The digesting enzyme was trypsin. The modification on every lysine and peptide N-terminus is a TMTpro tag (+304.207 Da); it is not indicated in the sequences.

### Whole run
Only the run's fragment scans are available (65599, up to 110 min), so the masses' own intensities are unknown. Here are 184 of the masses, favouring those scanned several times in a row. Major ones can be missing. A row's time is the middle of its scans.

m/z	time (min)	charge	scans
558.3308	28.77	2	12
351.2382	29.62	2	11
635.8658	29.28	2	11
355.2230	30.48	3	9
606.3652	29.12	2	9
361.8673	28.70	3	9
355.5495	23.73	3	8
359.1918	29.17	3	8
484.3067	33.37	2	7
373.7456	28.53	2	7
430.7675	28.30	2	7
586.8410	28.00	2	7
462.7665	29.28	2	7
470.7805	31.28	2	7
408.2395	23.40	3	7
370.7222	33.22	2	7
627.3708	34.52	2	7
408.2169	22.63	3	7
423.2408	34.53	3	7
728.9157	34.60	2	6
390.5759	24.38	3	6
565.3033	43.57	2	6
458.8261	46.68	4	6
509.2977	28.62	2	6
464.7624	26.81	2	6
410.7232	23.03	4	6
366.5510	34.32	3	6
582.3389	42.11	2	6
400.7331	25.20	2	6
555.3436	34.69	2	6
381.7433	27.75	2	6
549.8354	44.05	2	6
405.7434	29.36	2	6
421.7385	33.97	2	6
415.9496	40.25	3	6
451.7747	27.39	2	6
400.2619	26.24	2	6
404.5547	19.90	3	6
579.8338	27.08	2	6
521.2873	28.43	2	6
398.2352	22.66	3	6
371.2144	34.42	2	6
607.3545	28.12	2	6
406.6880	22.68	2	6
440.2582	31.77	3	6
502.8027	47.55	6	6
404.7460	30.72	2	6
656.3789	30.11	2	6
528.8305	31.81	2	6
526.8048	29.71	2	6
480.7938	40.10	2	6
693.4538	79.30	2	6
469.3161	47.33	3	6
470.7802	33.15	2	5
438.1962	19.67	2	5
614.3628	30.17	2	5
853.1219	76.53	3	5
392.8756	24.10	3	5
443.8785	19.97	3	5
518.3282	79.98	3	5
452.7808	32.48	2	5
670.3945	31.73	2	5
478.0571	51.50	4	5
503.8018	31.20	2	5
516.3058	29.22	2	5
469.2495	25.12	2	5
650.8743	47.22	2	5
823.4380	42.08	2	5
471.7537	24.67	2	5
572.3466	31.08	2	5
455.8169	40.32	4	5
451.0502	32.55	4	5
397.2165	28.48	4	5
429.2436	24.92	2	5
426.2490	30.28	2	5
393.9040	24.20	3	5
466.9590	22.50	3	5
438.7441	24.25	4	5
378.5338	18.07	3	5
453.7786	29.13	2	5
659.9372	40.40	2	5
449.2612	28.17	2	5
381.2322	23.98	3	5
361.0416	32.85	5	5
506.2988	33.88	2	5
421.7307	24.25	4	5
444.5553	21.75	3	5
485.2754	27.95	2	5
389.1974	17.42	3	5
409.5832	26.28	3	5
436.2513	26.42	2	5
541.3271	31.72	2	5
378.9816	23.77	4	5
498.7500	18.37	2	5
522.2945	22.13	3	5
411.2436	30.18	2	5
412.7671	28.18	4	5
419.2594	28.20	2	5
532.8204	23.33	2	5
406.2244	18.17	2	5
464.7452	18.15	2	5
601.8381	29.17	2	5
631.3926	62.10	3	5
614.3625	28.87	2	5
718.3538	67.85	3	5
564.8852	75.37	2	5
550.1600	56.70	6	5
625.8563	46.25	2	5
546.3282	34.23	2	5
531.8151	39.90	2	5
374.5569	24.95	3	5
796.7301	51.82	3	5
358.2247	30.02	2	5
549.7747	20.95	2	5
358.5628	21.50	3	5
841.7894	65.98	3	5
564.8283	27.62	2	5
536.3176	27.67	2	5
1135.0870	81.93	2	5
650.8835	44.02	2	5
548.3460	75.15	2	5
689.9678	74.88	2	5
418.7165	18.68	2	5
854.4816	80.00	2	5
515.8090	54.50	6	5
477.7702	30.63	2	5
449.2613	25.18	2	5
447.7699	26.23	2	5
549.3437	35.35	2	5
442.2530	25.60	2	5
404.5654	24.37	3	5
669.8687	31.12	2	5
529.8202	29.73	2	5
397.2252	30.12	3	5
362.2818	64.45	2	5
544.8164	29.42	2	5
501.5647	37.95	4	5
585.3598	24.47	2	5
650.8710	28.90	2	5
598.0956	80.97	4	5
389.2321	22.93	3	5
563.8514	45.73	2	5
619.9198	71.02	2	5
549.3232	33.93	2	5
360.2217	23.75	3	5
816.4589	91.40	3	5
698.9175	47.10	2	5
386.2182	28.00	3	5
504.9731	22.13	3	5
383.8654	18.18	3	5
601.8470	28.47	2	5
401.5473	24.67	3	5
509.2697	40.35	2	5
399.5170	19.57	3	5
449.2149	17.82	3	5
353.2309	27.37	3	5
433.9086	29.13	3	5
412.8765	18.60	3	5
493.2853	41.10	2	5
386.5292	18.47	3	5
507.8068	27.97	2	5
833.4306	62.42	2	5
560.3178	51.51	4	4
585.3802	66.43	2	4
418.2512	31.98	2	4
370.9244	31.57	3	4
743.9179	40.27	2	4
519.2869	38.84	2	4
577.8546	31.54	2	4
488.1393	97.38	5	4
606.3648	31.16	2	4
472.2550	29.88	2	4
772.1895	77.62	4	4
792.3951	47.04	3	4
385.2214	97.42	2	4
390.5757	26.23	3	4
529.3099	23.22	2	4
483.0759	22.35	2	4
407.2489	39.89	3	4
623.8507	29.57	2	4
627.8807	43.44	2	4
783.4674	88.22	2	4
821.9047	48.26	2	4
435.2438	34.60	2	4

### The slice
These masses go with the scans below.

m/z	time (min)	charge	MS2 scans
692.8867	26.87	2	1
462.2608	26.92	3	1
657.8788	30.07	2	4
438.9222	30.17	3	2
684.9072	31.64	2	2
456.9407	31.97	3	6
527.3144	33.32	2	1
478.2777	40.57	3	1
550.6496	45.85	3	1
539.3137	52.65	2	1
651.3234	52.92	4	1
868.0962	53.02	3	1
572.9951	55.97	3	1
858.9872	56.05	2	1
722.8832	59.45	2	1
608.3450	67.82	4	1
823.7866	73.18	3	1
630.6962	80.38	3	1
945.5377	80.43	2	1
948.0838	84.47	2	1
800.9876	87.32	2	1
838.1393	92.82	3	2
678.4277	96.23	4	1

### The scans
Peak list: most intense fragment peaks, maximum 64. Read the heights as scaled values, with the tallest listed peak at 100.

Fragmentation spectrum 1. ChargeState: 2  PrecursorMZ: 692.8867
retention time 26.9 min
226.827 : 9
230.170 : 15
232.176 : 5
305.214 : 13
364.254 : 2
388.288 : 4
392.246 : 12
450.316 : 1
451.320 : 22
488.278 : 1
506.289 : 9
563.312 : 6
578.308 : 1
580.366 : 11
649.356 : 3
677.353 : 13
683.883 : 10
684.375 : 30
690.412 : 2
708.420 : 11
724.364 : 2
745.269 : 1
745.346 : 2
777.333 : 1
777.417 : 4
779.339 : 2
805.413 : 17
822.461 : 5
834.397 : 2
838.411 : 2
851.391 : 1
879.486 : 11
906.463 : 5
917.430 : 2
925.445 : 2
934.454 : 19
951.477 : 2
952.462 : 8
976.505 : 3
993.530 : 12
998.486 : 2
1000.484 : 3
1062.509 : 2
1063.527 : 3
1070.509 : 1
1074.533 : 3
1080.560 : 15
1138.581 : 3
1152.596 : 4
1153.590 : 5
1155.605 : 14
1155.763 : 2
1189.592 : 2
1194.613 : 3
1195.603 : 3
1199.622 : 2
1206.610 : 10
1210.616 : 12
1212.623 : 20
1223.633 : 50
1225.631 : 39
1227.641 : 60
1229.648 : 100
Matched peaks: 451.32 y1 +K, 580.37 y2 +E, 708.42 y3 +Q, 822.46 y4 +N, 879.49 y5 +G, 993.53 y6 +N, 392.25 b1 +S, 506.29 b2 +N, 563.31 b3 +G, 677.35 b4 +N, 805.41 b5 +Q, 934.45 b6 +E, 690.41 y3-H2O, 976.51 y6-NH3, 488.28 b2-H2O, 917.43 b6-NH3, 364.25 a1, 649.36 a4, 777.42 a5, 906.46 a6, 683.88 parent-H2O²⁺, 684.38 parent-NH3²⁺, 305.21 cleaved tag
Possible sequences:
1. SNGNQEK [firm, 99%]

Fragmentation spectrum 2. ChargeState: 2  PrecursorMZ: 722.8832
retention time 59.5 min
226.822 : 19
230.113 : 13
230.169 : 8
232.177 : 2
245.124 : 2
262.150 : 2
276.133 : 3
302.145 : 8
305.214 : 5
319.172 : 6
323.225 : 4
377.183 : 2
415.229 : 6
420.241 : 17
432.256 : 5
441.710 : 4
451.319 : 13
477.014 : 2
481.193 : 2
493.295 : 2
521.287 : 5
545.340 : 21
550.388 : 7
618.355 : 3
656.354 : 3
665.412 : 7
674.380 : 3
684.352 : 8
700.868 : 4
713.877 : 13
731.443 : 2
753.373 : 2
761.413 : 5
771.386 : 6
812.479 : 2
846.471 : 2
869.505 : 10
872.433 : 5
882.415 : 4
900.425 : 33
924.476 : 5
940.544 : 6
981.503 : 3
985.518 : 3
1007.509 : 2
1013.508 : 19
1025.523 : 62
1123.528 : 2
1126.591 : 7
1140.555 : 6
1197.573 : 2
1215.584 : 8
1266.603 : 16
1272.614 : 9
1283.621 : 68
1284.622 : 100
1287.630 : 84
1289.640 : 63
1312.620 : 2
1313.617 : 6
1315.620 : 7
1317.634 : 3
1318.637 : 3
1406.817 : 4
Matched peaks: 262.15 y2 +SR, 319.17 y3 +G, 432.26 y4 +L, 545.34 y5 +I, 674.38 y6 +E, 761.41 y7 +S, 924.48 y8 +Y, 1025.52 y9 +T, 420.24 b1 +D, 521.29 b2 +T, 684.35 b3 +Y, 771.39 b4 +S, 900.43 b5 +E, 1013.51 b6 +I, 1126.59 b7 +L, 245.12 y2-NH3, 302.15 y3-NH3, 415.23 y4-NH3, 1007.51 y9-H2O, 753.37 b4-H2O, 882.42 b5-H2O, 493.30 a2, 656.35 a3, 872.43 a5, 985.52 a6, 713.88 parent-H2O²⁺, 481.19 TYSE internal, 305.21 cleaved tag
Possible sequences:
1. DTYSEILGSR [firm, 99%]

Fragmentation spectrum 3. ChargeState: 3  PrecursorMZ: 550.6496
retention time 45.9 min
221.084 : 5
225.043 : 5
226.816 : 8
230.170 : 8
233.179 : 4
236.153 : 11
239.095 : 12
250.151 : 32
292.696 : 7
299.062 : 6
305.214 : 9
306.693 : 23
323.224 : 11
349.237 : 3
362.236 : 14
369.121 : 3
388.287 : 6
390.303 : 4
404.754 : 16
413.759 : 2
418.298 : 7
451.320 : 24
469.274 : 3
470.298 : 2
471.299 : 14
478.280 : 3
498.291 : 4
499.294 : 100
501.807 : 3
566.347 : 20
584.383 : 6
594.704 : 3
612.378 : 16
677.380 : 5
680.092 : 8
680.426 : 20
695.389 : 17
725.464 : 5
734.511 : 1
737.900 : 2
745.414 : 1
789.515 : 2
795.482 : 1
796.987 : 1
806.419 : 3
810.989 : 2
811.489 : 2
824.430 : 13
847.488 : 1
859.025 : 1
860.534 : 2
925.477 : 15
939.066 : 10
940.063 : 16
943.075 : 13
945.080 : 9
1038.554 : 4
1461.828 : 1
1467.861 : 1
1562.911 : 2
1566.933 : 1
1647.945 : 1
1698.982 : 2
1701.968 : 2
Matched peaks: 451.32 y1 +K, 566.35 y2 +D, 695.39 y3 +E, 824.43 y4 +E, 925.48 y5 +T, 1038.55 y6 +L, 362.24 b1 +G, 499.29 b2 +H, 250.15 b2²⁺, 612.38 b3 +I, 306.69 b3²⁺, 725.46 b4 +L, 413.76 b5²⁺ +T, 478.28 b6²⁺ +E, 677.38 y3-H2O, 806.42 y4-H2O, 404.75 b5-H2O²⁺, 469.27 b6-H2O²⁺, 471.30 a2, 584.38 a3, 305.21 cleaved tag
Possible sequences:
1. GHILTEEDK [firm, 99%]

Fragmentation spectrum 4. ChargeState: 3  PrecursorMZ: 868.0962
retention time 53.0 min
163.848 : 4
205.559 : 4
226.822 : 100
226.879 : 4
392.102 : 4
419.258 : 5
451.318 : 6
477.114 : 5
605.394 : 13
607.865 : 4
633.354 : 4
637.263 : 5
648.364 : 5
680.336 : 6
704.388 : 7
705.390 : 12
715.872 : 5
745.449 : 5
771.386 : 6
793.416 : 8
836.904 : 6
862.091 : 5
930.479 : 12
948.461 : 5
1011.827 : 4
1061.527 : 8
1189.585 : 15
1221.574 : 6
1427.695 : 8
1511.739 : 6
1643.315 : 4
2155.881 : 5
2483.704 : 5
Matched peaks: 680.34 y5, 793.42 y6 +L, 930.48 y7 +H, 1061.53 y8 +M, 1189.59 y9 +Q, 1427.70 y11 +TH, 419.26 b1 +N, 648.36 b4 +AGT, 705.39 b5 +G, 948.46 b7 +QD, 771.39 b12²⁺, 836.90 b13²⁺ +M, 862.09 parent-H2O³⁺
Possible sequences:
1. NAGTGQDNLTHQMHLQETFR [firm, 99%]

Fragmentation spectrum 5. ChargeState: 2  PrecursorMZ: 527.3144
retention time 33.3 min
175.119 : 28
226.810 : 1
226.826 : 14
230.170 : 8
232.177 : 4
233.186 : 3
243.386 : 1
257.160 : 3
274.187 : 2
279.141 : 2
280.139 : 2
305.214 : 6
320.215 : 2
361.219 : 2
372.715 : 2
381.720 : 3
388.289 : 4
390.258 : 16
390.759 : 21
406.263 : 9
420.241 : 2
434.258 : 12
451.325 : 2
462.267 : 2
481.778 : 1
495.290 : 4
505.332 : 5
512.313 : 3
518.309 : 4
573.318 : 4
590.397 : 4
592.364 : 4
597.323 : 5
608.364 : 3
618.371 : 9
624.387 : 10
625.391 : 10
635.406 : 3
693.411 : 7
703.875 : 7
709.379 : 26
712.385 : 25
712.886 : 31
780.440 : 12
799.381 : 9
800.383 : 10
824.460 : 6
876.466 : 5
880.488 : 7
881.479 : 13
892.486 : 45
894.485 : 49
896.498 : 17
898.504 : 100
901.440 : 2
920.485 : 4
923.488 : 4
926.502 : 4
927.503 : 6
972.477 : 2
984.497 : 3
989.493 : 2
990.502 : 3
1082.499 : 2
Matched peaks: 175.12 y1 +R, 274.19 y2 +V, 361.22 y3 +S, 462.27 y4 +T, 406.26 b1 +T, 505.33 b2 +V, 592.36 b3 +S, 693.41 b4 +T, 780.44 b5 +S, 257.16 y2-NH3, 518.31 parent-H2O²⁺, 305.21 cleaved tag
Possible sequences:
1. TVSTSVR [good, 90%]

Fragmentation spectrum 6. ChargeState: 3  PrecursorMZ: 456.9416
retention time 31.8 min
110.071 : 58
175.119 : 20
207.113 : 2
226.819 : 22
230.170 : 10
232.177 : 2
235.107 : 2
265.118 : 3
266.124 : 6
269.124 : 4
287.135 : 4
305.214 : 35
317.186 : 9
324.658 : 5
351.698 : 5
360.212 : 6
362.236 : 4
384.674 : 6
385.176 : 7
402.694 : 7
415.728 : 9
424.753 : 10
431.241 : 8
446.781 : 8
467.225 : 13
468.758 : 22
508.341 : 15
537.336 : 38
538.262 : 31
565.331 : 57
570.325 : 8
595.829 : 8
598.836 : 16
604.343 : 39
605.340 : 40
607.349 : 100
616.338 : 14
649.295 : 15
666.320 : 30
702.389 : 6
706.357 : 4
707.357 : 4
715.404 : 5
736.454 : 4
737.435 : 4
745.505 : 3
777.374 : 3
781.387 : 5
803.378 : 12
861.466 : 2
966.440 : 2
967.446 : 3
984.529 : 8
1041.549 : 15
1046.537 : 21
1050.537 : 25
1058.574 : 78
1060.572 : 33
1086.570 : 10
Matched peaks: 508.34 y2 +GK, 736.45 y4 +VE, 446.78 y5²⁺ +R, 362.24 b1 +G, 317.19 b3²⁺ +DR, 431.24 b5²⁺ +VE, 616.34 b3-NH3, 715.40 b4-NH3, 305.21 cleaved tag
Possible sequences:
1. GDRVEGK [good, 90%]

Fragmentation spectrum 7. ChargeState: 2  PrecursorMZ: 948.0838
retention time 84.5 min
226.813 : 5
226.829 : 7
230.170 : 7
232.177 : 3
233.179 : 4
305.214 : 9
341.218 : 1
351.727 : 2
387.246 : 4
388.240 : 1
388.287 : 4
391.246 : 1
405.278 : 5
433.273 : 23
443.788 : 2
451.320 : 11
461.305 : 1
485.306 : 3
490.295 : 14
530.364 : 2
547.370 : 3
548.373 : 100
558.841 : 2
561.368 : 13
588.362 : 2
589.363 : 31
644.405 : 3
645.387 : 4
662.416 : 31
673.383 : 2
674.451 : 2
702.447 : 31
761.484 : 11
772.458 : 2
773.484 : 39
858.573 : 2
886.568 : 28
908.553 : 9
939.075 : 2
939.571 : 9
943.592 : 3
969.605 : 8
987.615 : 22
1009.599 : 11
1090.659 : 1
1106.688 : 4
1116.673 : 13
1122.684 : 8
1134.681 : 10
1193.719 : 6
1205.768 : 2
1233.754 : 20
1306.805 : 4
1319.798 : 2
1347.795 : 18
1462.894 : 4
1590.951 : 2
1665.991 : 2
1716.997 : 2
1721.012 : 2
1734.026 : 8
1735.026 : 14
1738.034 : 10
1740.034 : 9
Matched peaks: 451.32 y1 +K, 548.37 y2 +P, 662.42 y3 +N, 761.48 y4 +V, 908.55 y5 +F, 1009.60 y6 +T, 1122.68 y7 +L, 1193.72 y8 +A, 1306.81 y9 +L, 1462.89 y11 +GV, 433.27 b1 +Q, 490.30 b2 +G, 589.36 b3 +V, 702.45 b4 +L, 773.48 b5 +A, 886.57 b6 +L, 987.62 b7 +T, 1134.68 b8 +F, 1233.75 b9 +V, 1347.80 b10 +N, 530.36 y2-H2O, 644.41 y3-H2O, 645.39 y3-NH3, 588.36 y8-H2O²⁺, 969.61 b7-H2O, 1116.67 b8-H2O, 405.28 a1, 561.37 a3, 674.45 a4, 858.57 a6, 1106.69 a8, 1319.80 a10, 939.08 parent-H2O²⁺, 939.57 parent-NH3²⁺, 341.22 GVLA internal, 305.21 cleaved tag
Possible sequences:
1. QGVLALTFVNPK [firm, 99%]

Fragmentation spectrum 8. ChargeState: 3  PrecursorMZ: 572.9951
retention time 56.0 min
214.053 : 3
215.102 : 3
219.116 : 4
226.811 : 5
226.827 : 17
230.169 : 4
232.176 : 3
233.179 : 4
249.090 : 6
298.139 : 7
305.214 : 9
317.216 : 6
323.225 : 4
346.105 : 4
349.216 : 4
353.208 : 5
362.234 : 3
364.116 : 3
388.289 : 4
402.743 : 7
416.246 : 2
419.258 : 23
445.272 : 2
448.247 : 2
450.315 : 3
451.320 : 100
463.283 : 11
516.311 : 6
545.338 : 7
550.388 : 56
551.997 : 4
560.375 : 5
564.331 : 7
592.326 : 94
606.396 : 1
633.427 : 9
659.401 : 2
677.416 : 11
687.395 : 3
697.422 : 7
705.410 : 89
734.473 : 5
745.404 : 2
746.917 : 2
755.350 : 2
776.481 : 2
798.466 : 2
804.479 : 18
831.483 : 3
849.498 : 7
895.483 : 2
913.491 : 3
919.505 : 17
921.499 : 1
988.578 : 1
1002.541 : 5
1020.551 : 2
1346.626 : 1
Matched peaks: 451.32 y1 +K, 550.39 y2 +V, 697.42 y3 +M[Oxidation], 349.22 y3²⁺, 798.47 y4 +T, 913.49 y5 +D, 362.23 b1 +G, 463.28 b2 +T, 592.33 b3 +E, 705.41 b4 +I, 804.48 b5 +V, 919.51 b6 +D, 1020.55 b7 +T, 633.43 y3-CH4SO, 317.22 y3-CH4SO²⁺, 734.47 y4-CH4SO, 849.50 y5-CH4SO, 895.48 y5-H2O, 448.25 y5-H2O²⁺, 445.27 b2-H2O, 687.40 b4-H2O, 1002.54 b7-H2O, 564.33 a3, 677.42 a4, 776.48 a5, 215.10 VD internal, 249.09 TM[Oxidation] internal, 346.11 DTM[Oxidation]-H2O internal, 364.12 DTM[Oxidation] internal, 305.21 cleaved tag
Possible sequences:
1. GTEIVDTM[Oxidation]VK [firm, 99%]

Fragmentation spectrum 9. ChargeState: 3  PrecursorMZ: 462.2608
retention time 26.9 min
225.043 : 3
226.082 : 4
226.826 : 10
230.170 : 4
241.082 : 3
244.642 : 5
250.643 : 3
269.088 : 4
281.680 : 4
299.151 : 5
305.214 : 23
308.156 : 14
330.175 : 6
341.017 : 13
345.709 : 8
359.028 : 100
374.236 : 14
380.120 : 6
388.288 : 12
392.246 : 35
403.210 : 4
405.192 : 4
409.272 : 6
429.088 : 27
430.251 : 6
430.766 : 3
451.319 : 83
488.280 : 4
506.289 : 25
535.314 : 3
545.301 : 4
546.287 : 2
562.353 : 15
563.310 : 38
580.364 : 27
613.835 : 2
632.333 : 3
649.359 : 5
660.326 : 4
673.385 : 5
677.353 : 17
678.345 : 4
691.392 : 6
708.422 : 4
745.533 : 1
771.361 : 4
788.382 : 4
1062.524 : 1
Same neutral mass as scan 1, in a different charge state and at about the same time. Shared peaks include that scan's b1, b2, b3, b4, y1, y2 and y3.
Matched peaks: 451.32 y1 +K, 580.36 y2 +E, 708.42 y3 +Q, 392.25 b1 +S, 506.29 b2 +N, 563.31 b3 +G, 677.35 b4 +N, 562.35 y2-H2O, 281.68 y2-H2O²⁺, 691.39 y3-NH3, 345.71 y3-H2O²⁺, 488.28 b2-H2O, 545.30 b3-H2O, 546.29 b3-NH3, 660.33 b4-NH3, 788.38 b5-NH3, 535.31 a3, 649.36 a4, 305.21 cleaved tag
Possible sequences:
1. SNGNQEK [firm, 99%]

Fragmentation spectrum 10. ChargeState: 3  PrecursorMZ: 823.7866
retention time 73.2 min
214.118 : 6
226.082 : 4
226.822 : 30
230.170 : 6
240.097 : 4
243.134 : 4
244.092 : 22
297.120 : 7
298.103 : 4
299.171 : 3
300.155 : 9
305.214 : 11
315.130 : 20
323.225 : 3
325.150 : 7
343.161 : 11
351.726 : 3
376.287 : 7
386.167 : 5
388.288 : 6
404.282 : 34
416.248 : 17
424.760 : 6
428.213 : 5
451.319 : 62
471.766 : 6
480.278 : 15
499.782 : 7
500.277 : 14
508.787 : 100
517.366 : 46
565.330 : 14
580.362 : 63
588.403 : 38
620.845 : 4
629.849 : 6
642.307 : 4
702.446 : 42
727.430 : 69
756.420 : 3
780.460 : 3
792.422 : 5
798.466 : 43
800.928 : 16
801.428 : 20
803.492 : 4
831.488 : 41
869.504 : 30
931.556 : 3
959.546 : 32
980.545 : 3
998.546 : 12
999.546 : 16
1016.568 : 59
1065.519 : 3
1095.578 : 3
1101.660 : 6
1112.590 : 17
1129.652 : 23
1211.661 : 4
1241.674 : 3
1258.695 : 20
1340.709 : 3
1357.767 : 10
Matched peaks: 451.32 y1 +K, 580.36 y2 +E, 727.43 y3 +F, 798.47 y4 +A, 869.50 y5 +A, 998.55 y6 +E, 499.78 y6²⁺, 1112.59 y7 +N, 1211.66 y8 +V, 1340.71 y9 +E, 404.28 b1 +V, 517.37 b2 +I, 588.40 b3 +A, 702.45 b4 +N, 831.49 b5 +E, 959.55 b6 +Q, 1016.57 b7 +G, 1129.65 b8 +I, 1258.70 b9 +E, 1357.77 b10 +V, 780.46 y4-H2O, 999.55 b7-NH3, 1241.67 b9-NH3, 376.29 a1, 803.49 a5, 931.56 a6, 1101.66 a8, 214.12 VN internal, 226.08 NE-H2O internal, 243.13 IE internal, 244.09 NE internal, 297.12 ANE-H2O internal, 299.17 IAN internal, 300.16 GIE internal, 315.13 ANE internal, 325.15 EVN-H2O internal, 343.16 EVN internal, 386.17 NEAA internal, 428.21 IANE internal, 305.21 cleaved tag
Possible sequences:
1. VIANEQGIEVNEAAFEK [firm, 99%]

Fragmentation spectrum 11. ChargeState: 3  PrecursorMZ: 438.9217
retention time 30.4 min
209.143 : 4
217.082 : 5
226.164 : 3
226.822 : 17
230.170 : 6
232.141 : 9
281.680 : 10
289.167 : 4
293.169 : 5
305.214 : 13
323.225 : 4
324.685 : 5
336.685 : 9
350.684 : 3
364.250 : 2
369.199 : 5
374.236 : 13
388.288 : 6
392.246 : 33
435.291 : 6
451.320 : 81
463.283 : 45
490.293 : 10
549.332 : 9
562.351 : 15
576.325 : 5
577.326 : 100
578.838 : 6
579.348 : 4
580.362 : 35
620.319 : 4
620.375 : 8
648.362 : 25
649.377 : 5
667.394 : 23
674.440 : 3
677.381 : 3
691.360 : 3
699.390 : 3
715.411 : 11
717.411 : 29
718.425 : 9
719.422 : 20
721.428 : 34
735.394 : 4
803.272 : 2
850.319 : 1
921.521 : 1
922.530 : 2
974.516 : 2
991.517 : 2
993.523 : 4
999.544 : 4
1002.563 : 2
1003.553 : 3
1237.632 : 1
Matched peaks: 451.32 y1 +K, 226.16 y1²⁺, 580.36 y2 +E, 667.39 y3 +S, 392.25 b1 +S, 463.28 b2 +A, 577.33 b3 +N, 648.36 b4 +A, 735.39 b5 +S, 562.35 y2-H2O, 281.68 y2-H2O²⁺, 649.38 y3-H2O, 364.25 a1, 435.29 a2, 549.33 a3, 217.08 SE internal, 305.21 cleaved tag
Possible sequences:
1. SANASEK [firm, 99%]

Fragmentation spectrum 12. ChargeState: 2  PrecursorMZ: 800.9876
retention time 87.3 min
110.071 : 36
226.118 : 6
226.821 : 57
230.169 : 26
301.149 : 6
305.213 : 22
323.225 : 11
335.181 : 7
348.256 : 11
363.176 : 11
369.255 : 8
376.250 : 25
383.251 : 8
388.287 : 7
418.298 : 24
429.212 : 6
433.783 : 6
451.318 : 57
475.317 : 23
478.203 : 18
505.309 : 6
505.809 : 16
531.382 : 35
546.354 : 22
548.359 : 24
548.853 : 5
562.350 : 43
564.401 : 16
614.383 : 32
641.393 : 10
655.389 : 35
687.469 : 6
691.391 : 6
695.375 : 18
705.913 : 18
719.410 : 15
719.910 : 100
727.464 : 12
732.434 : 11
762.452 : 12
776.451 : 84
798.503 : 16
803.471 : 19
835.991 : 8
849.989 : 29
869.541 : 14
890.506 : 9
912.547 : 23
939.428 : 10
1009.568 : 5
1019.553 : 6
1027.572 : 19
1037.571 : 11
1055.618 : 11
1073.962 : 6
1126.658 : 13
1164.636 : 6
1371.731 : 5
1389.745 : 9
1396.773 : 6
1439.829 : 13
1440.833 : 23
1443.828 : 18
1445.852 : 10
Matched peaks: 451.32 y1 +K, 564.40 y2 +L, 798.50 y4 +SF, 869.54 y5 +A, 1055.62 y6 +W, 1126.66 y7 +A, 376.25 b1 +A, 475.32 b2 +V, 546.35 b3 +A, 732.43 b4 +W, 803.47 b5 +A, 890.51 b6 +S, 1037.57 b7 +F, 1019.55 b7-H2O, 348.26 a1, 305.21 cleaved tag
Possible sequences:
1. AVAWASFLK [firm, 99%]

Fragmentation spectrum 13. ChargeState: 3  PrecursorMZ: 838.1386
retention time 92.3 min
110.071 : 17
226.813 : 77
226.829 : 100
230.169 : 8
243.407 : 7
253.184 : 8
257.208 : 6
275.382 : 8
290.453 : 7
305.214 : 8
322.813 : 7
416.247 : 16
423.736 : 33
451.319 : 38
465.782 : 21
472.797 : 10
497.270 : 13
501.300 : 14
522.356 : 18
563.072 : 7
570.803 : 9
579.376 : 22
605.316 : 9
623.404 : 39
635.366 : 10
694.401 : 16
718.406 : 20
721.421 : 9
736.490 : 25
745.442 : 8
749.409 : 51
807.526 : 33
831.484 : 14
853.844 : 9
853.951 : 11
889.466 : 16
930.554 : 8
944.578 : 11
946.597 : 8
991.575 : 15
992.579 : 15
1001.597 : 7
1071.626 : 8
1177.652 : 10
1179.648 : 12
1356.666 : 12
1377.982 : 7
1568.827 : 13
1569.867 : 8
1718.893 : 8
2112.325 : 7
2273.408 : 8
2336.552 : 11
Matched peaks: 451.32 y1 +K, 522.36 y2 +A, 623.40 y3 +T, 736.49 y4 +I, 807.53 y5 +A, 944.58 y6 +H, 472.80 y6²⁺, 635.37 b4, 749.41 b5 +N, 1356.67 b10, 1568.83 b12 +VL, 110.07 imm(H), 305.21 cleaved tag
Possible sequences:
1. TTAGNPFFSEVLHAITAK [firm, 99%]

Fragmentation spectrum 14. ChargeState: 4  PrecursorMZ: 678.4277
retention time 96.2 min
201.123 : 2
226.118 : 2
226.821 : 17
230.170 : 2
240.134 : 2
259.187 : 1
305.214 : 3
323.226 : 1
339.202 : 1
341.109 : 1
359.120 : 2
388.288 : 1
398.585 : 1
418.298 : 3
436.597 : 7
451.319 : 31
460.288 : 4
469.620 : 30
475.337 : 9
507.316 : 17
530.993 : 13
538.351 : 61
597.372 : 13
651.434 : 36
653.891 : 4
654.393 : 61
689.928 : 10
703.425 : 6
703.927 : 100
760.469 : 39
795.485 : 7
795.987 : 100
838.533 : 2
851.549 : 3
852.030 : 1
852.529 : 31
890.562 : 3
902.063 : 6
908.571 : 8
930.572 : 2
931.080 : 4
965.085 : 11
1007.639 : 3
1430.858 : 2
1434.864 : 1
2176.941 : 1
Matched peaks: 451.32 y1 +K, 538.35 y2 +S, 651.43 y3 +L, 851.55 y5 +SL, 908.57 y6 +G, 1007.64 y7 +V, 418.30 b1 +L, 475.34 b3²⁺ +VK, 597.37 b5²⁺ +ED, 654.39 b6²⁺ +N, 703.93 b7²⁺ +V, 760.47 b8²⁺ +I, 795.99 b9²⁺ +A, 852.53 b10²⁺ +I, 902.06 b11²⁺ +V, 930.57 b12²⁺ +G, 890.56 y6-H2O, 965.09 b13-H2O²⁺, 201.12 SL internal, 341.11 EDN-H2O internal, 359.12 EDN internal, 305.21 cleaved tag, 931.08 b12²⁺ 13C
Possible sequences:
1. LVKEDNVIAIVGSLLSK [firm, 99%]

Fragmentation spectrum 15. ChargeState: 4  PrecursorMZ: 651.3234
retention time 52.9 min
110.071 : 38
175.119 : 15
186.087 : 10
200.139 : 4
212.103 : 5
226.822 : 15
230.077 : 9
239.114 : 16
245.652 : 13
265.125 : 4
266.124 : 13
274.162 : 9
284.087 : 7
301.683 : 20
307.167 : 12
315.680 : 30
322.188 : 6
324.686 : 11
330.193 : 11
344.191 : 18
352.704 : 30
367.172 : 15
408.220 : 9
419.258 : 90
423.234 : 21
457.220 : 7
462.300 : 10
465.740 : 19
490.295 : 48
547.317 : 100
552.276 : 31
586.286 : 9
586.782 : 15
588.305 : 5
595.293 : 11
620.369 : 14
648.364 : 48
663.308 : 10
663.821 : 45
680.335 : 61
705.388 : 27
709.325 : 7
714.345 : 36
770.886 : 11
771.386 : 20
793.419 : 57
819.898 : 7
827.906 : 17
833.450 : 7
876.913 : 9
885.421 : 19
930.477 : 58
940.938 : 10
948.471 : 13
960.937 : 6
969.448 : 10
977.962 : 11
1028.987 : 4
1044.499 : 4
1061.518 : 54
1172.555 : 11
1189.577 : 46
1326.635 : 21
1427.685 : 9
Same neutral mass as scan 4, in a different charge state and at about the same time. Recurring here: that scan's b7, b12²⁺, y5, y6, y7, y8, y9 and y11.
Matched peaks: 175.12 y1 +R, 322.19 y2 +F, 423.23 y3 +T, 552.28 y4 +E, 680.34 y5 +Q, 793.42 y6 +L, 930.48 y7 +H, 465.74 y7²⁺, 1061.52 y8 +M, 1189.58 y9 +Q, 595.29 y9²⁺, 1326.64 y10 +H, 663.82 y10²⁺, 1427.69 y11 +T, 714.35 y11²⁺, 770.89 y12²⁺ +L, 827.91 y13²⁺ +N, 885.42 y14²⁺ +D, 977.96 y16²⁺ +GQ, 419.26 b1 +N, 490.30 b2 +A, 547.32 b3 +G, 648.36 b4 +T, 705.39 b5 +G, 833.45 b6 +Q, 948.47 b7 +D, 771.39 b12²⁺, 663.31 y5-NH3, 1172.56 y9-NH3, 586.29 y9-H2O²⁺, 586.78 y9-NH3²⁺, 876.91 y14-NH3²⁺, 940.94 y15-NH3²⁺, 969.45 y16-NH3²⁺, 1044.50 b8-H2O, 462.30 a2, 620.37 a4, 186.09 GQ internal, 230.08 DN internal, 239.11 TH internal, 266.12 HQ internal, 367.17 THQ internal, 110.07 imm(H)
Possible sequences:
1. NAGTGQDNLTHQMHLQETFR [firm, 99%]

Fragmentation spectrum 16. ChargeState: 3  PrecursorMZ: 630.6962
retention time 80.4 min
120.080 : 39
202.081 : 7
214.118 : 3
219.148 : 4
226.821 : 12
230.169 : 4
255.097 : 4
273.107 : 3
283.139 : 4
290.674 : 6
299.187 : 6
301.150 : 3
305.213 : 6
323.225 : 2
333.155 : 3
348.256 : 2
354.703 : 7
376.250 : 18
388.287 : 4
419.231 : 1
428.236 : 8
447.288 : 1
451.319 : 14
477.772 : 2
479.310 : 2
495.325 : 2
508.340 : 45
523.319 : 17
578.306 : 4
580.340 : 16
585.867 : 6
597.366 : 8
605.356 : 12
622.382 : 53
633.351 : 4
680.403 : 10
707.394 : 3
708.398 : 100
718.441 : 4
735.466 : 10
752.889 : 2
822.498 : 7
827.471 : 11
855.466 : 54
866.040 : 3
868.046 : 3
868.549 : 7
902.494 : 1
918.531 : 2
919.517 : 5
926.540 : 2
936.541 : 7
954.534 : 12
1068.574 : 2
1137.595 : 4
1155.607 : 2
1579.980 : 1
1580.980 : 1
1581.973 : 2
Matched peaks: 451.32 y1 +K, 508.34 y2 +G, 622.38 y3 +N, 735.47 y4 +L, 822.50 y5 +S, 936.54 y6 +N, 376.25 b1 +A, 523.32 b2 +F, 580.34 b3 +G, 708.40 b4 +Q, 855.47 b5 +F, 954.53 b6 +V, 1068.57 b7 +N, 1155.61 b8 +S, 605.36 y3-NH3, 718.44 y4-NH3, 918.53 y6-H2O, 919.52 y6-NH3, 1137.60 b8-H2O, 348.26 a1, 495.33 a2, 680.40 a4, 827.47 a5, 926.54 a6, 202.08 NS internal, 214.12 VN internal, 283.14 VNS-H2O internal, 301.15 VNS internal, 333.16 FGQ internal, 120.08 imm(F), 305.21 cleaved tag
Possible sequences:
1. AFGQFVNSLNGK [firm, 99%]

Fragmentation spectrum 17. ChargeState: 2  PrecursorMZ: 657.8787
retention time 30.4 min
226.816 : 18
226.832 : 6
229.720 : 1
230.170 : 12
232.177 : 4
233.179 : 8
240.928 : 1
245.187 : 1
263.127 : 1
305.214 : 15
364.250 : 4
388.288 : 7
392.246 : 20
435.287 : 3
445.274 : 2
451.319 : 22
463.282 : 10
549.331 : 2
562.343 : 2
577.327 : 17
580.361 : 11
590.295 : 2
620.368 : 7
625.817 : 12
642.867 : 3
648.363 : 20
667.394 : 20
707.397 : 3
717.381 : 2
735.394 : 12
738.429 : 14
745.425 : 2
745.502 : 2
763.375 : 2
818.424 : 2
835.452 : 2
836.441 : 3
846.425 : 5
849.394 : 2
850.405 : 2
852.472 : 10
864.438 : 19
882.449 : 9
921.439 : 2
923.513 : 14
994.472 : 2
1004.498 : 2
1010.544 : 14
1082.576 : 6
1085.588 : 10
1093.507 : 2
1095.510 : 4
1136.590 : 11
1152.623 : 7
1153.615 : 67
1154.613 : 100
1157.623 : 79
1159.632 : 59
Same neutral mass as scan 11, in a different charge state and at about the same time. The peaks in common include that scan's b1, b2, b3, b4, b5, y1, y2 and y3.
Matched peaks: 451.32 y1 +K, 580.36 y2 +E, 667.39 y3 +S, 738.43 y4 +A, 852.47 y5 +N, 923.51 y6 +A, 392.25 b1 +S, 463.28 b2 +A, 577.33 b3 +N, 648.36 b4 +A, 735.39 b5 +S, 864.44 b6 +E, 835.45 y5-NH3, 445.27 b2-H2O, 717.38 b5-H2O, 846.43 b6-H2O, 364.25 a1, 435.29 a2, 549.33 a3, 620.37 a4, 707.40 a5, 836.44 a6, 305.21 cleaved tag
Possible sequences:
1. SANASEK [firm, 99%]

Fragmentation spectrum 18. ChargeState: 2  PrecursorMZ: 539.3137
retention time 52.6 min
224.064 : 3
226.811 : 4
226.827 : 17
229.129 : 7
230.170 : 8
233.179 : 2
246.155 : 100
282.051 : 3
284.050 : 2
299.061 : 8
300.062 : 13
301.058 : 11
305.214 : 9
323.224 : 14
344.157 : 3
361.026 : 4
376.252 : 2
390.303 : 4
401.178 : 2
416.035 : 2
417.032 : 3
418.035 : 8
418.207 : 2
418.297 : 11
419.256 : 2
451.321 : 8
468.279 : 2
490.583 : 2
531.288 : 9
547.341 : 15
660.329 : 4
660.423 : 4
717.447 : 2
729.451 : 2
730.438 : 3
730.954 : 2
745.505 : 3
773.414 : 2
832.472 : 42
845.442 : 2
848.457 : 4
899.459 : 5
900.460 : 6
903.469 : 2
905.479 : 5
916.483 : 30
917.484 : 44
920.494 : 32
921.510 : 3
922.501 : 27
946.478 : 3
Matched peaks: 246.16 y2 +AR, 418.21 y4 +GD, 531.29 y5 +L, 660.33 y6 +E, 418.30 b1 +L, 547.34 b2 +E, 660.42 b3 +L, 717.45 b4 +G, 832.47 b5 +D, 229.13 y2-NH3, 344.16 y3-NH3, 401.18 y4-NH3, 390.30 a1, 305.21 cleaved tag
Possible sequences:
1. LELGDAR [fair, 80%]

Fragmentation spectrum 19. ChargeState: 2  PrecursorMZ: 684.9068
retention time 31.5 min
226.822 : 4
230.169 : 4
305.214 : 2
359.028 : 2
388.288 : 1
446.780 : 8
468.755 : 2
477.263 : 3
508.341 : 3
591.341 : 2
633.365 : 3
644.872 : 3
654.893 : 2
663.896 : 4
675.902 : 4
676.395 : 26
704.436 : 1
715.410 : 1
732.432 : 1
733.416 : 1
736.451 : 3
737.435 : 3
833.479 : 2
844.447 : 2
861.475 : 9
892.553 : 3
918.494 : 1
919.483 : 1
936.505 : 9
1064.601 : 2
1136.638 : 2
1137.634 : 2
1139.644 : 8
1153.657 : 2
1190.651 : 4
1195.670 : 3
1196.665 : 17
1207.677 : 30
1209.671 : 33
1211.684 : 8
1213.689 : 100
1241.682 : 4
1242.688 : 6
The same neutral mass as scan 6, in a different charge state and at about the same time. The peaks in common include that scan's y2, y4 and y5²⁺.
Matched peaks: 508.34 y2 +GK, 736.45 y4 +VE, 892.55 y5 +R, 446.78 y5²⁺, 477.26 b2 +GD, 633.37 b3 +R, 732.43 b4 +V, 861.48 b5 +E, 918.49 b6 +G, 715.41 b4-NH3, 844.45 b5-NH3, 704.44 a4, 833.48 a5, 675.90 parent-H2O²⁺, 676.40 parent-NH3²⁺, 305.21 cleaved tag
Possible sequences:
1. GDRVEGK [firm, 98%]

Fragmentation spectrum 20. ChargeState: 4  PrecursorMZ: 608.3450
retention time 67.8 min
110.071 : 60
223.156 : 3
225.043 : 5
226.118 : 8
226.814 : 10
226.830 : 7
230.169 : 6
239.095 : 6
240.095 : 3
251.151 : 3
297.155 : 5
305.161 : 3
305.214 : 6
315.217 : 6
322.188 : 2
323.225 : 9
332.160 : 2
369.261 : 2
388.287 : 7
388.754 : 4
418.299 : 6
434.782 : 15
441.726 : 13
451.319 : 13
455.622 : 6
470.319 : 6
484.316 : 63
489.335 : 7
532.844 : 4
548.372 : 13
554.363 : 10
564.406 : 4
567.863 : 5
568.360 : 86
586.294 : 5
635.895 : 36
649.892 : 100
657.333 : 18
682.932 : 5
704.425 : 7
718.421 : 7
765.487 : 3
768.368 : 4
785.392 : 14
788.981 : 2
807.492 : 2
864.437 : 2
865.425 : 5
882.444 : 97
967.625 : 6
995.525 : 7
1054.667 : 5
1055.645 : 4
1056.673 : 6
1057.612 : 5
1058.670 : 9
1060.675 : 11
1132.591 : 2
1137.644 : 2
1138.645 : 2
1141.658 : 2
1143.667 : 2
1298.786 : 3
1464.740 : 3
Matched peaks: 322.19 y2 +FR, 586.29 y4 +YT, 657.33 y5 +A, 785.39 y6 +Q, 882.44 y7 +P, 441.73 y7²⁺, 995.53 y8 +L, 1132.59 y9 +H, 369.26 b1²⁺ +K, 434.78 b2²⁺ +M, 967.63 b3 +V, 484.32 b3²⁺, 532.84 b4²⁺ +P, 568.36 b5²⁺ +A, 1298.79 b6 +Y, 649.89 b6²⁺, 718.42 b7²⁺ +H, 305.16 y2-NH3, 768.37 y6-NH3, 864.44 y7-H2O, 865.43 y7-NH3, 223.16 HL-CO internal, 226.12 PQ internal, 251.15 HL internal, 297.16 PQA internal, 332.16 PAY internal, 110.07 imm(H), 305.21 cleaved tag
Possible sequences:
1. KMVPAYHLPQAYTFR [firm, 99%]

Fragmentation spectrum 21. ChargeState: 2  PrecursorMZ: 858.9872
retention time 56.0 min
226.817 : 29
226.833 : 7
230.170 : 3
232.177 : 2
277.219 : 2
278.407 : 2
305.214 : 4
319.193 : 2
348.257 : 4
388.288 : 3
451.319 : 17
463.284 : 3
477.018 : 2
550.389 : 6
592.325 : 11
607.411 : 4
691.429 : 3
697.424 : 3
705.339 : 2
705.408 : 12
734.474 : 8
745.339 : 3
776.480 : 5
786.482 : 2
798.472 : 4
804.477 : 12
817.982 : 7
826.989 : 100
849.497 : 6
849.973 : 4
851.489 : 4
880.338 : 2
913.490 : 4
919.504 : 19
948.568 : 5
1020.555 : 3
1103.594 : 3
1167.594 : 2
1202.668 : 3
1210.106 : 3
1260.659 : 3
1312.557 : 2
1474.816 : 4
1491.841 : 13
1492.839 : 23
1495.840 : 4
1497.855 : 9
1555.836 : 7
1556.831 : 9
Same neutral mass as scan 8, at another charge and at about the same time. Recurring here: that scan's b5, b6, b7, y1, y2, y3, y4 and y5.
Matched peaks: 451.32 y1 +K, 550.39 y2 +V, 697.42 y3 +M[Oxidation], 798.47 y4 +T, 913.49 y5 +D, 463.28 b2 +GT, 592.33 b3 +E, 705.41 b4 +I, 804.48 b5 +V, 919.50 b6 +D, 1020.56 b7 +T, 1167.59 b8 +M[Oxidation], 734.47 y4-CH4SO, 849.50 y5-CH4SO, 948.57 y6-CH4SO, 1103.59 b8-CH4SO, 776.48 a5, 826.99 parent-CH4SO²⁺, 305.21 cleaved tag
Possible sequences:
1. GTEIVDTM[Oxidation]VK [firm, 99%]

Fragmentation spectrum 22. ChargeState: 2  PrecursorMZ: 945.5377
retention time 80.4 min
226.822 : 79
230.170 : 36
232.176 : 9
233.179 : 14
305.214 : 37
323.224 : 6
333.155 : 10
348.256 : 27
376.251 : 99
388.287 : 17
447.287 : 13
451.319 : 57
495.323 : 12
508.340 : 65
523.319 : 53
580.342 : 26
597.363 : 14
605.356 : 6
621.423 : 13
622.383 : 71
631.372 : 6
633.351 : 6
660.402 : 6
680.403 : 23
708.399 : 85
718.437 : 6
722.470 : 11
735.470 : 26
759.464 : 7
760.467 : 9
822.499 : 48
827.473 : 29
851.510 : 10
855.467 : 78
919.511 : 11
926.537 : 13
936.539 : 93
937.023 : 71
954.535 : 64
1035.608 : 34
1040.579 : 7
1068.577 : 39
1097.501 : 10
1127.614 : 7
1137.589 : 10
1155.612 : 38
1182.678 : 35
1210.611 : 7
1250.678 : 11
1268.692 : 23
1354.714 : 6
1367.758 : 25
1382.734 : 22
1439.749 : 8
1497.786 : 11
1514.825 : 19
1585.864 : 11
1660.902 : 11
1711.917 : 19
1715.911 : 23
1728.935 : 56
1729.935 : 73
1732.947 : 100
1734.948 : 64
The same neutral mass as scan 16, in a different charge state and at about the same time. The peaks in common include that scan's b7, b8, y1, y2, y3, y4, y5 and y6.
Matched peaks: 451.32 y1 +K, 508.34 y2 +G, 622.38 y3 +N, 735.47 y4 +L, 822.50 y5 +S, 936.54 y6 +N, 1035.61 y7 +V, 1182.68 y8 +F, 1367.76 y10 +GQ, 1514.83 y11 +F, 376.25 b1 +A, 523.32 b2 +F, 580.34 b3 +G, 708.40 b4 +Q, 855.47 b5 +F, 954.54 b6 +V, 1068.58 b7 +N, 1155.61 b8 +S, 1268.69 b9 +L, 1382.73 b10 +N, 1439.75 b11 +G, 605.36 y3-NH3, 718.44 y4-NH3, 919.51 y6-NH3, 1497.79 y11-NH3, 1137.59 b8-H2O, 1250.68 b9-H2O, 348.26 a1, 495.32 a2, 680.40 a4, 827.47 a5, 926.54 a6, 1040.58 a7, 1127.61 a8, 937.02 parent-NH3²⁺, 333.16 FGQ internal, 305.21 cleaved tag
Possible sequences:
1. AFGQFVNSLNGK [firm, 99%]

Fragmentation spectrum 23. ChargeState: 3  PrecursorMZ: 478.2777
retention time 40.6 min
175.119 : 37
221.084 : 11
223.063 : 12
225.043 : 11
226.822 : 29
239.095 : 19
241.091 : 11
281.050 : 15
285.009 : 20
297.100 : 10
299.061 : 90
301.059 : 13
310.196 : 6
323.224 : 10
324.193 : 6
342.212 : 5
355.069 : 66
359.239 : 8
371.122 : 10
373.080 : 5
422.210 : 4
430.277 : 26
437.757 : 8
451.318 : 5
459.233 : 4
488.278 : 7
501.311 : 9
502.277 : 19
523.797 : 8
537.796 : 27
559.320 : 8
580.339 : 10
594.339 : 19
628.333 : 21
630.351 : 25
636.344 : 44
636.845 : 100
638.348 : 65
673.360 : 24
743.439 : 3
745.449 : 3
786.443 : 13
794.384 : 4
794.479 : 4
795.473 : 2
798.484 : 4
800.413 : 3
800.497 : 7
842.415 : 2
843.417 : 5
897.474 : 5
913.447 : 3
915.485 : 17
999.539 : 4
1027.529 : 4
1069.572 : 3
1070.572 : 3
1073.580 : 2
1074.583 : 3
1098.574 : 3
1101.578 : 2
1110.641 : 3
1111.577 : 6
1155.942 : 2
Matched peaks: 175.12 y1 +R, 359.24 y3 +LA, 430.28 y4 +A, 559.32 y5 +E, 673.36 y6 +N, 786.44 y7 +I, 915.49 y8 +E, 324.19 b3²⁺ +GRE, 437.76 b5²⁺ +IN, 502.28 b6²⁺ +E, 1074.58 b7 +A, 537.80 b7²⁺, 594.34 b8²⁺ +L, 342.21 y3-NH3, 897.47 y8-H2O, 501.31 b2-NH3, 630.35 b3-NH3, 743.44 b4-NH3
Possible sequences:
1. GREINEALAR [firm, 99%]

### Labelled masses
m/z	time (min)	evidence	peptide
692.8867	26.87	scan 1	SNGNQEK
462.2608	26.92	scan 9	SNGNQEK
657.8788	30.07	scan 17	SANASEK
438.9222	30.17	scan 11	SANASEK
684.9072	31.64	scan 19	GDRVEGK
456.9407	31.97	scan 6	GDRVEGK
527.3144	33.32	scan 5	TVSTSVR
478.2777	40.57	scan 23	GREINEALAR
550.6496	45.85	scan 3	GHILTEEDK
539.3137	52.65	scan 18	LELGDAR (uncertain)
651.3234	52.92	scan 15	NAGTGQDNLTHQMHLQETFR
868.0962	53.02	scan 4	NAGTGQDNLTHQMHLQETFR
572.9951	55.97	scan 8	GTEIVDTM[Oxidation]VK
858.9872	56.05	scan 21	GTEIVDTM[Oxidation]VK
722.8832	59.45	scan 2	DTYSEILGSR
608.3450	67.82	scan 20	KMVPAYHLPQAYTFR
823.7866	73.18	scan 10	VIANEQGIEVNEAAFEK
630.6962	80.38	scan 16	AFGQFVNSLNGK
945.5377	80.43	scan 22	AFGQFVNSLNGK
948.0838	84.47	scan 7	QGVLALTFVNPK
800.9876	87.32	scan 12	AVAWASFLK
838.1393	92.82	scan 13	TTAGNPFFSEVLHAITAK
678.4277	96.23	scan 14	LVKEDNVIAIVGSLLSK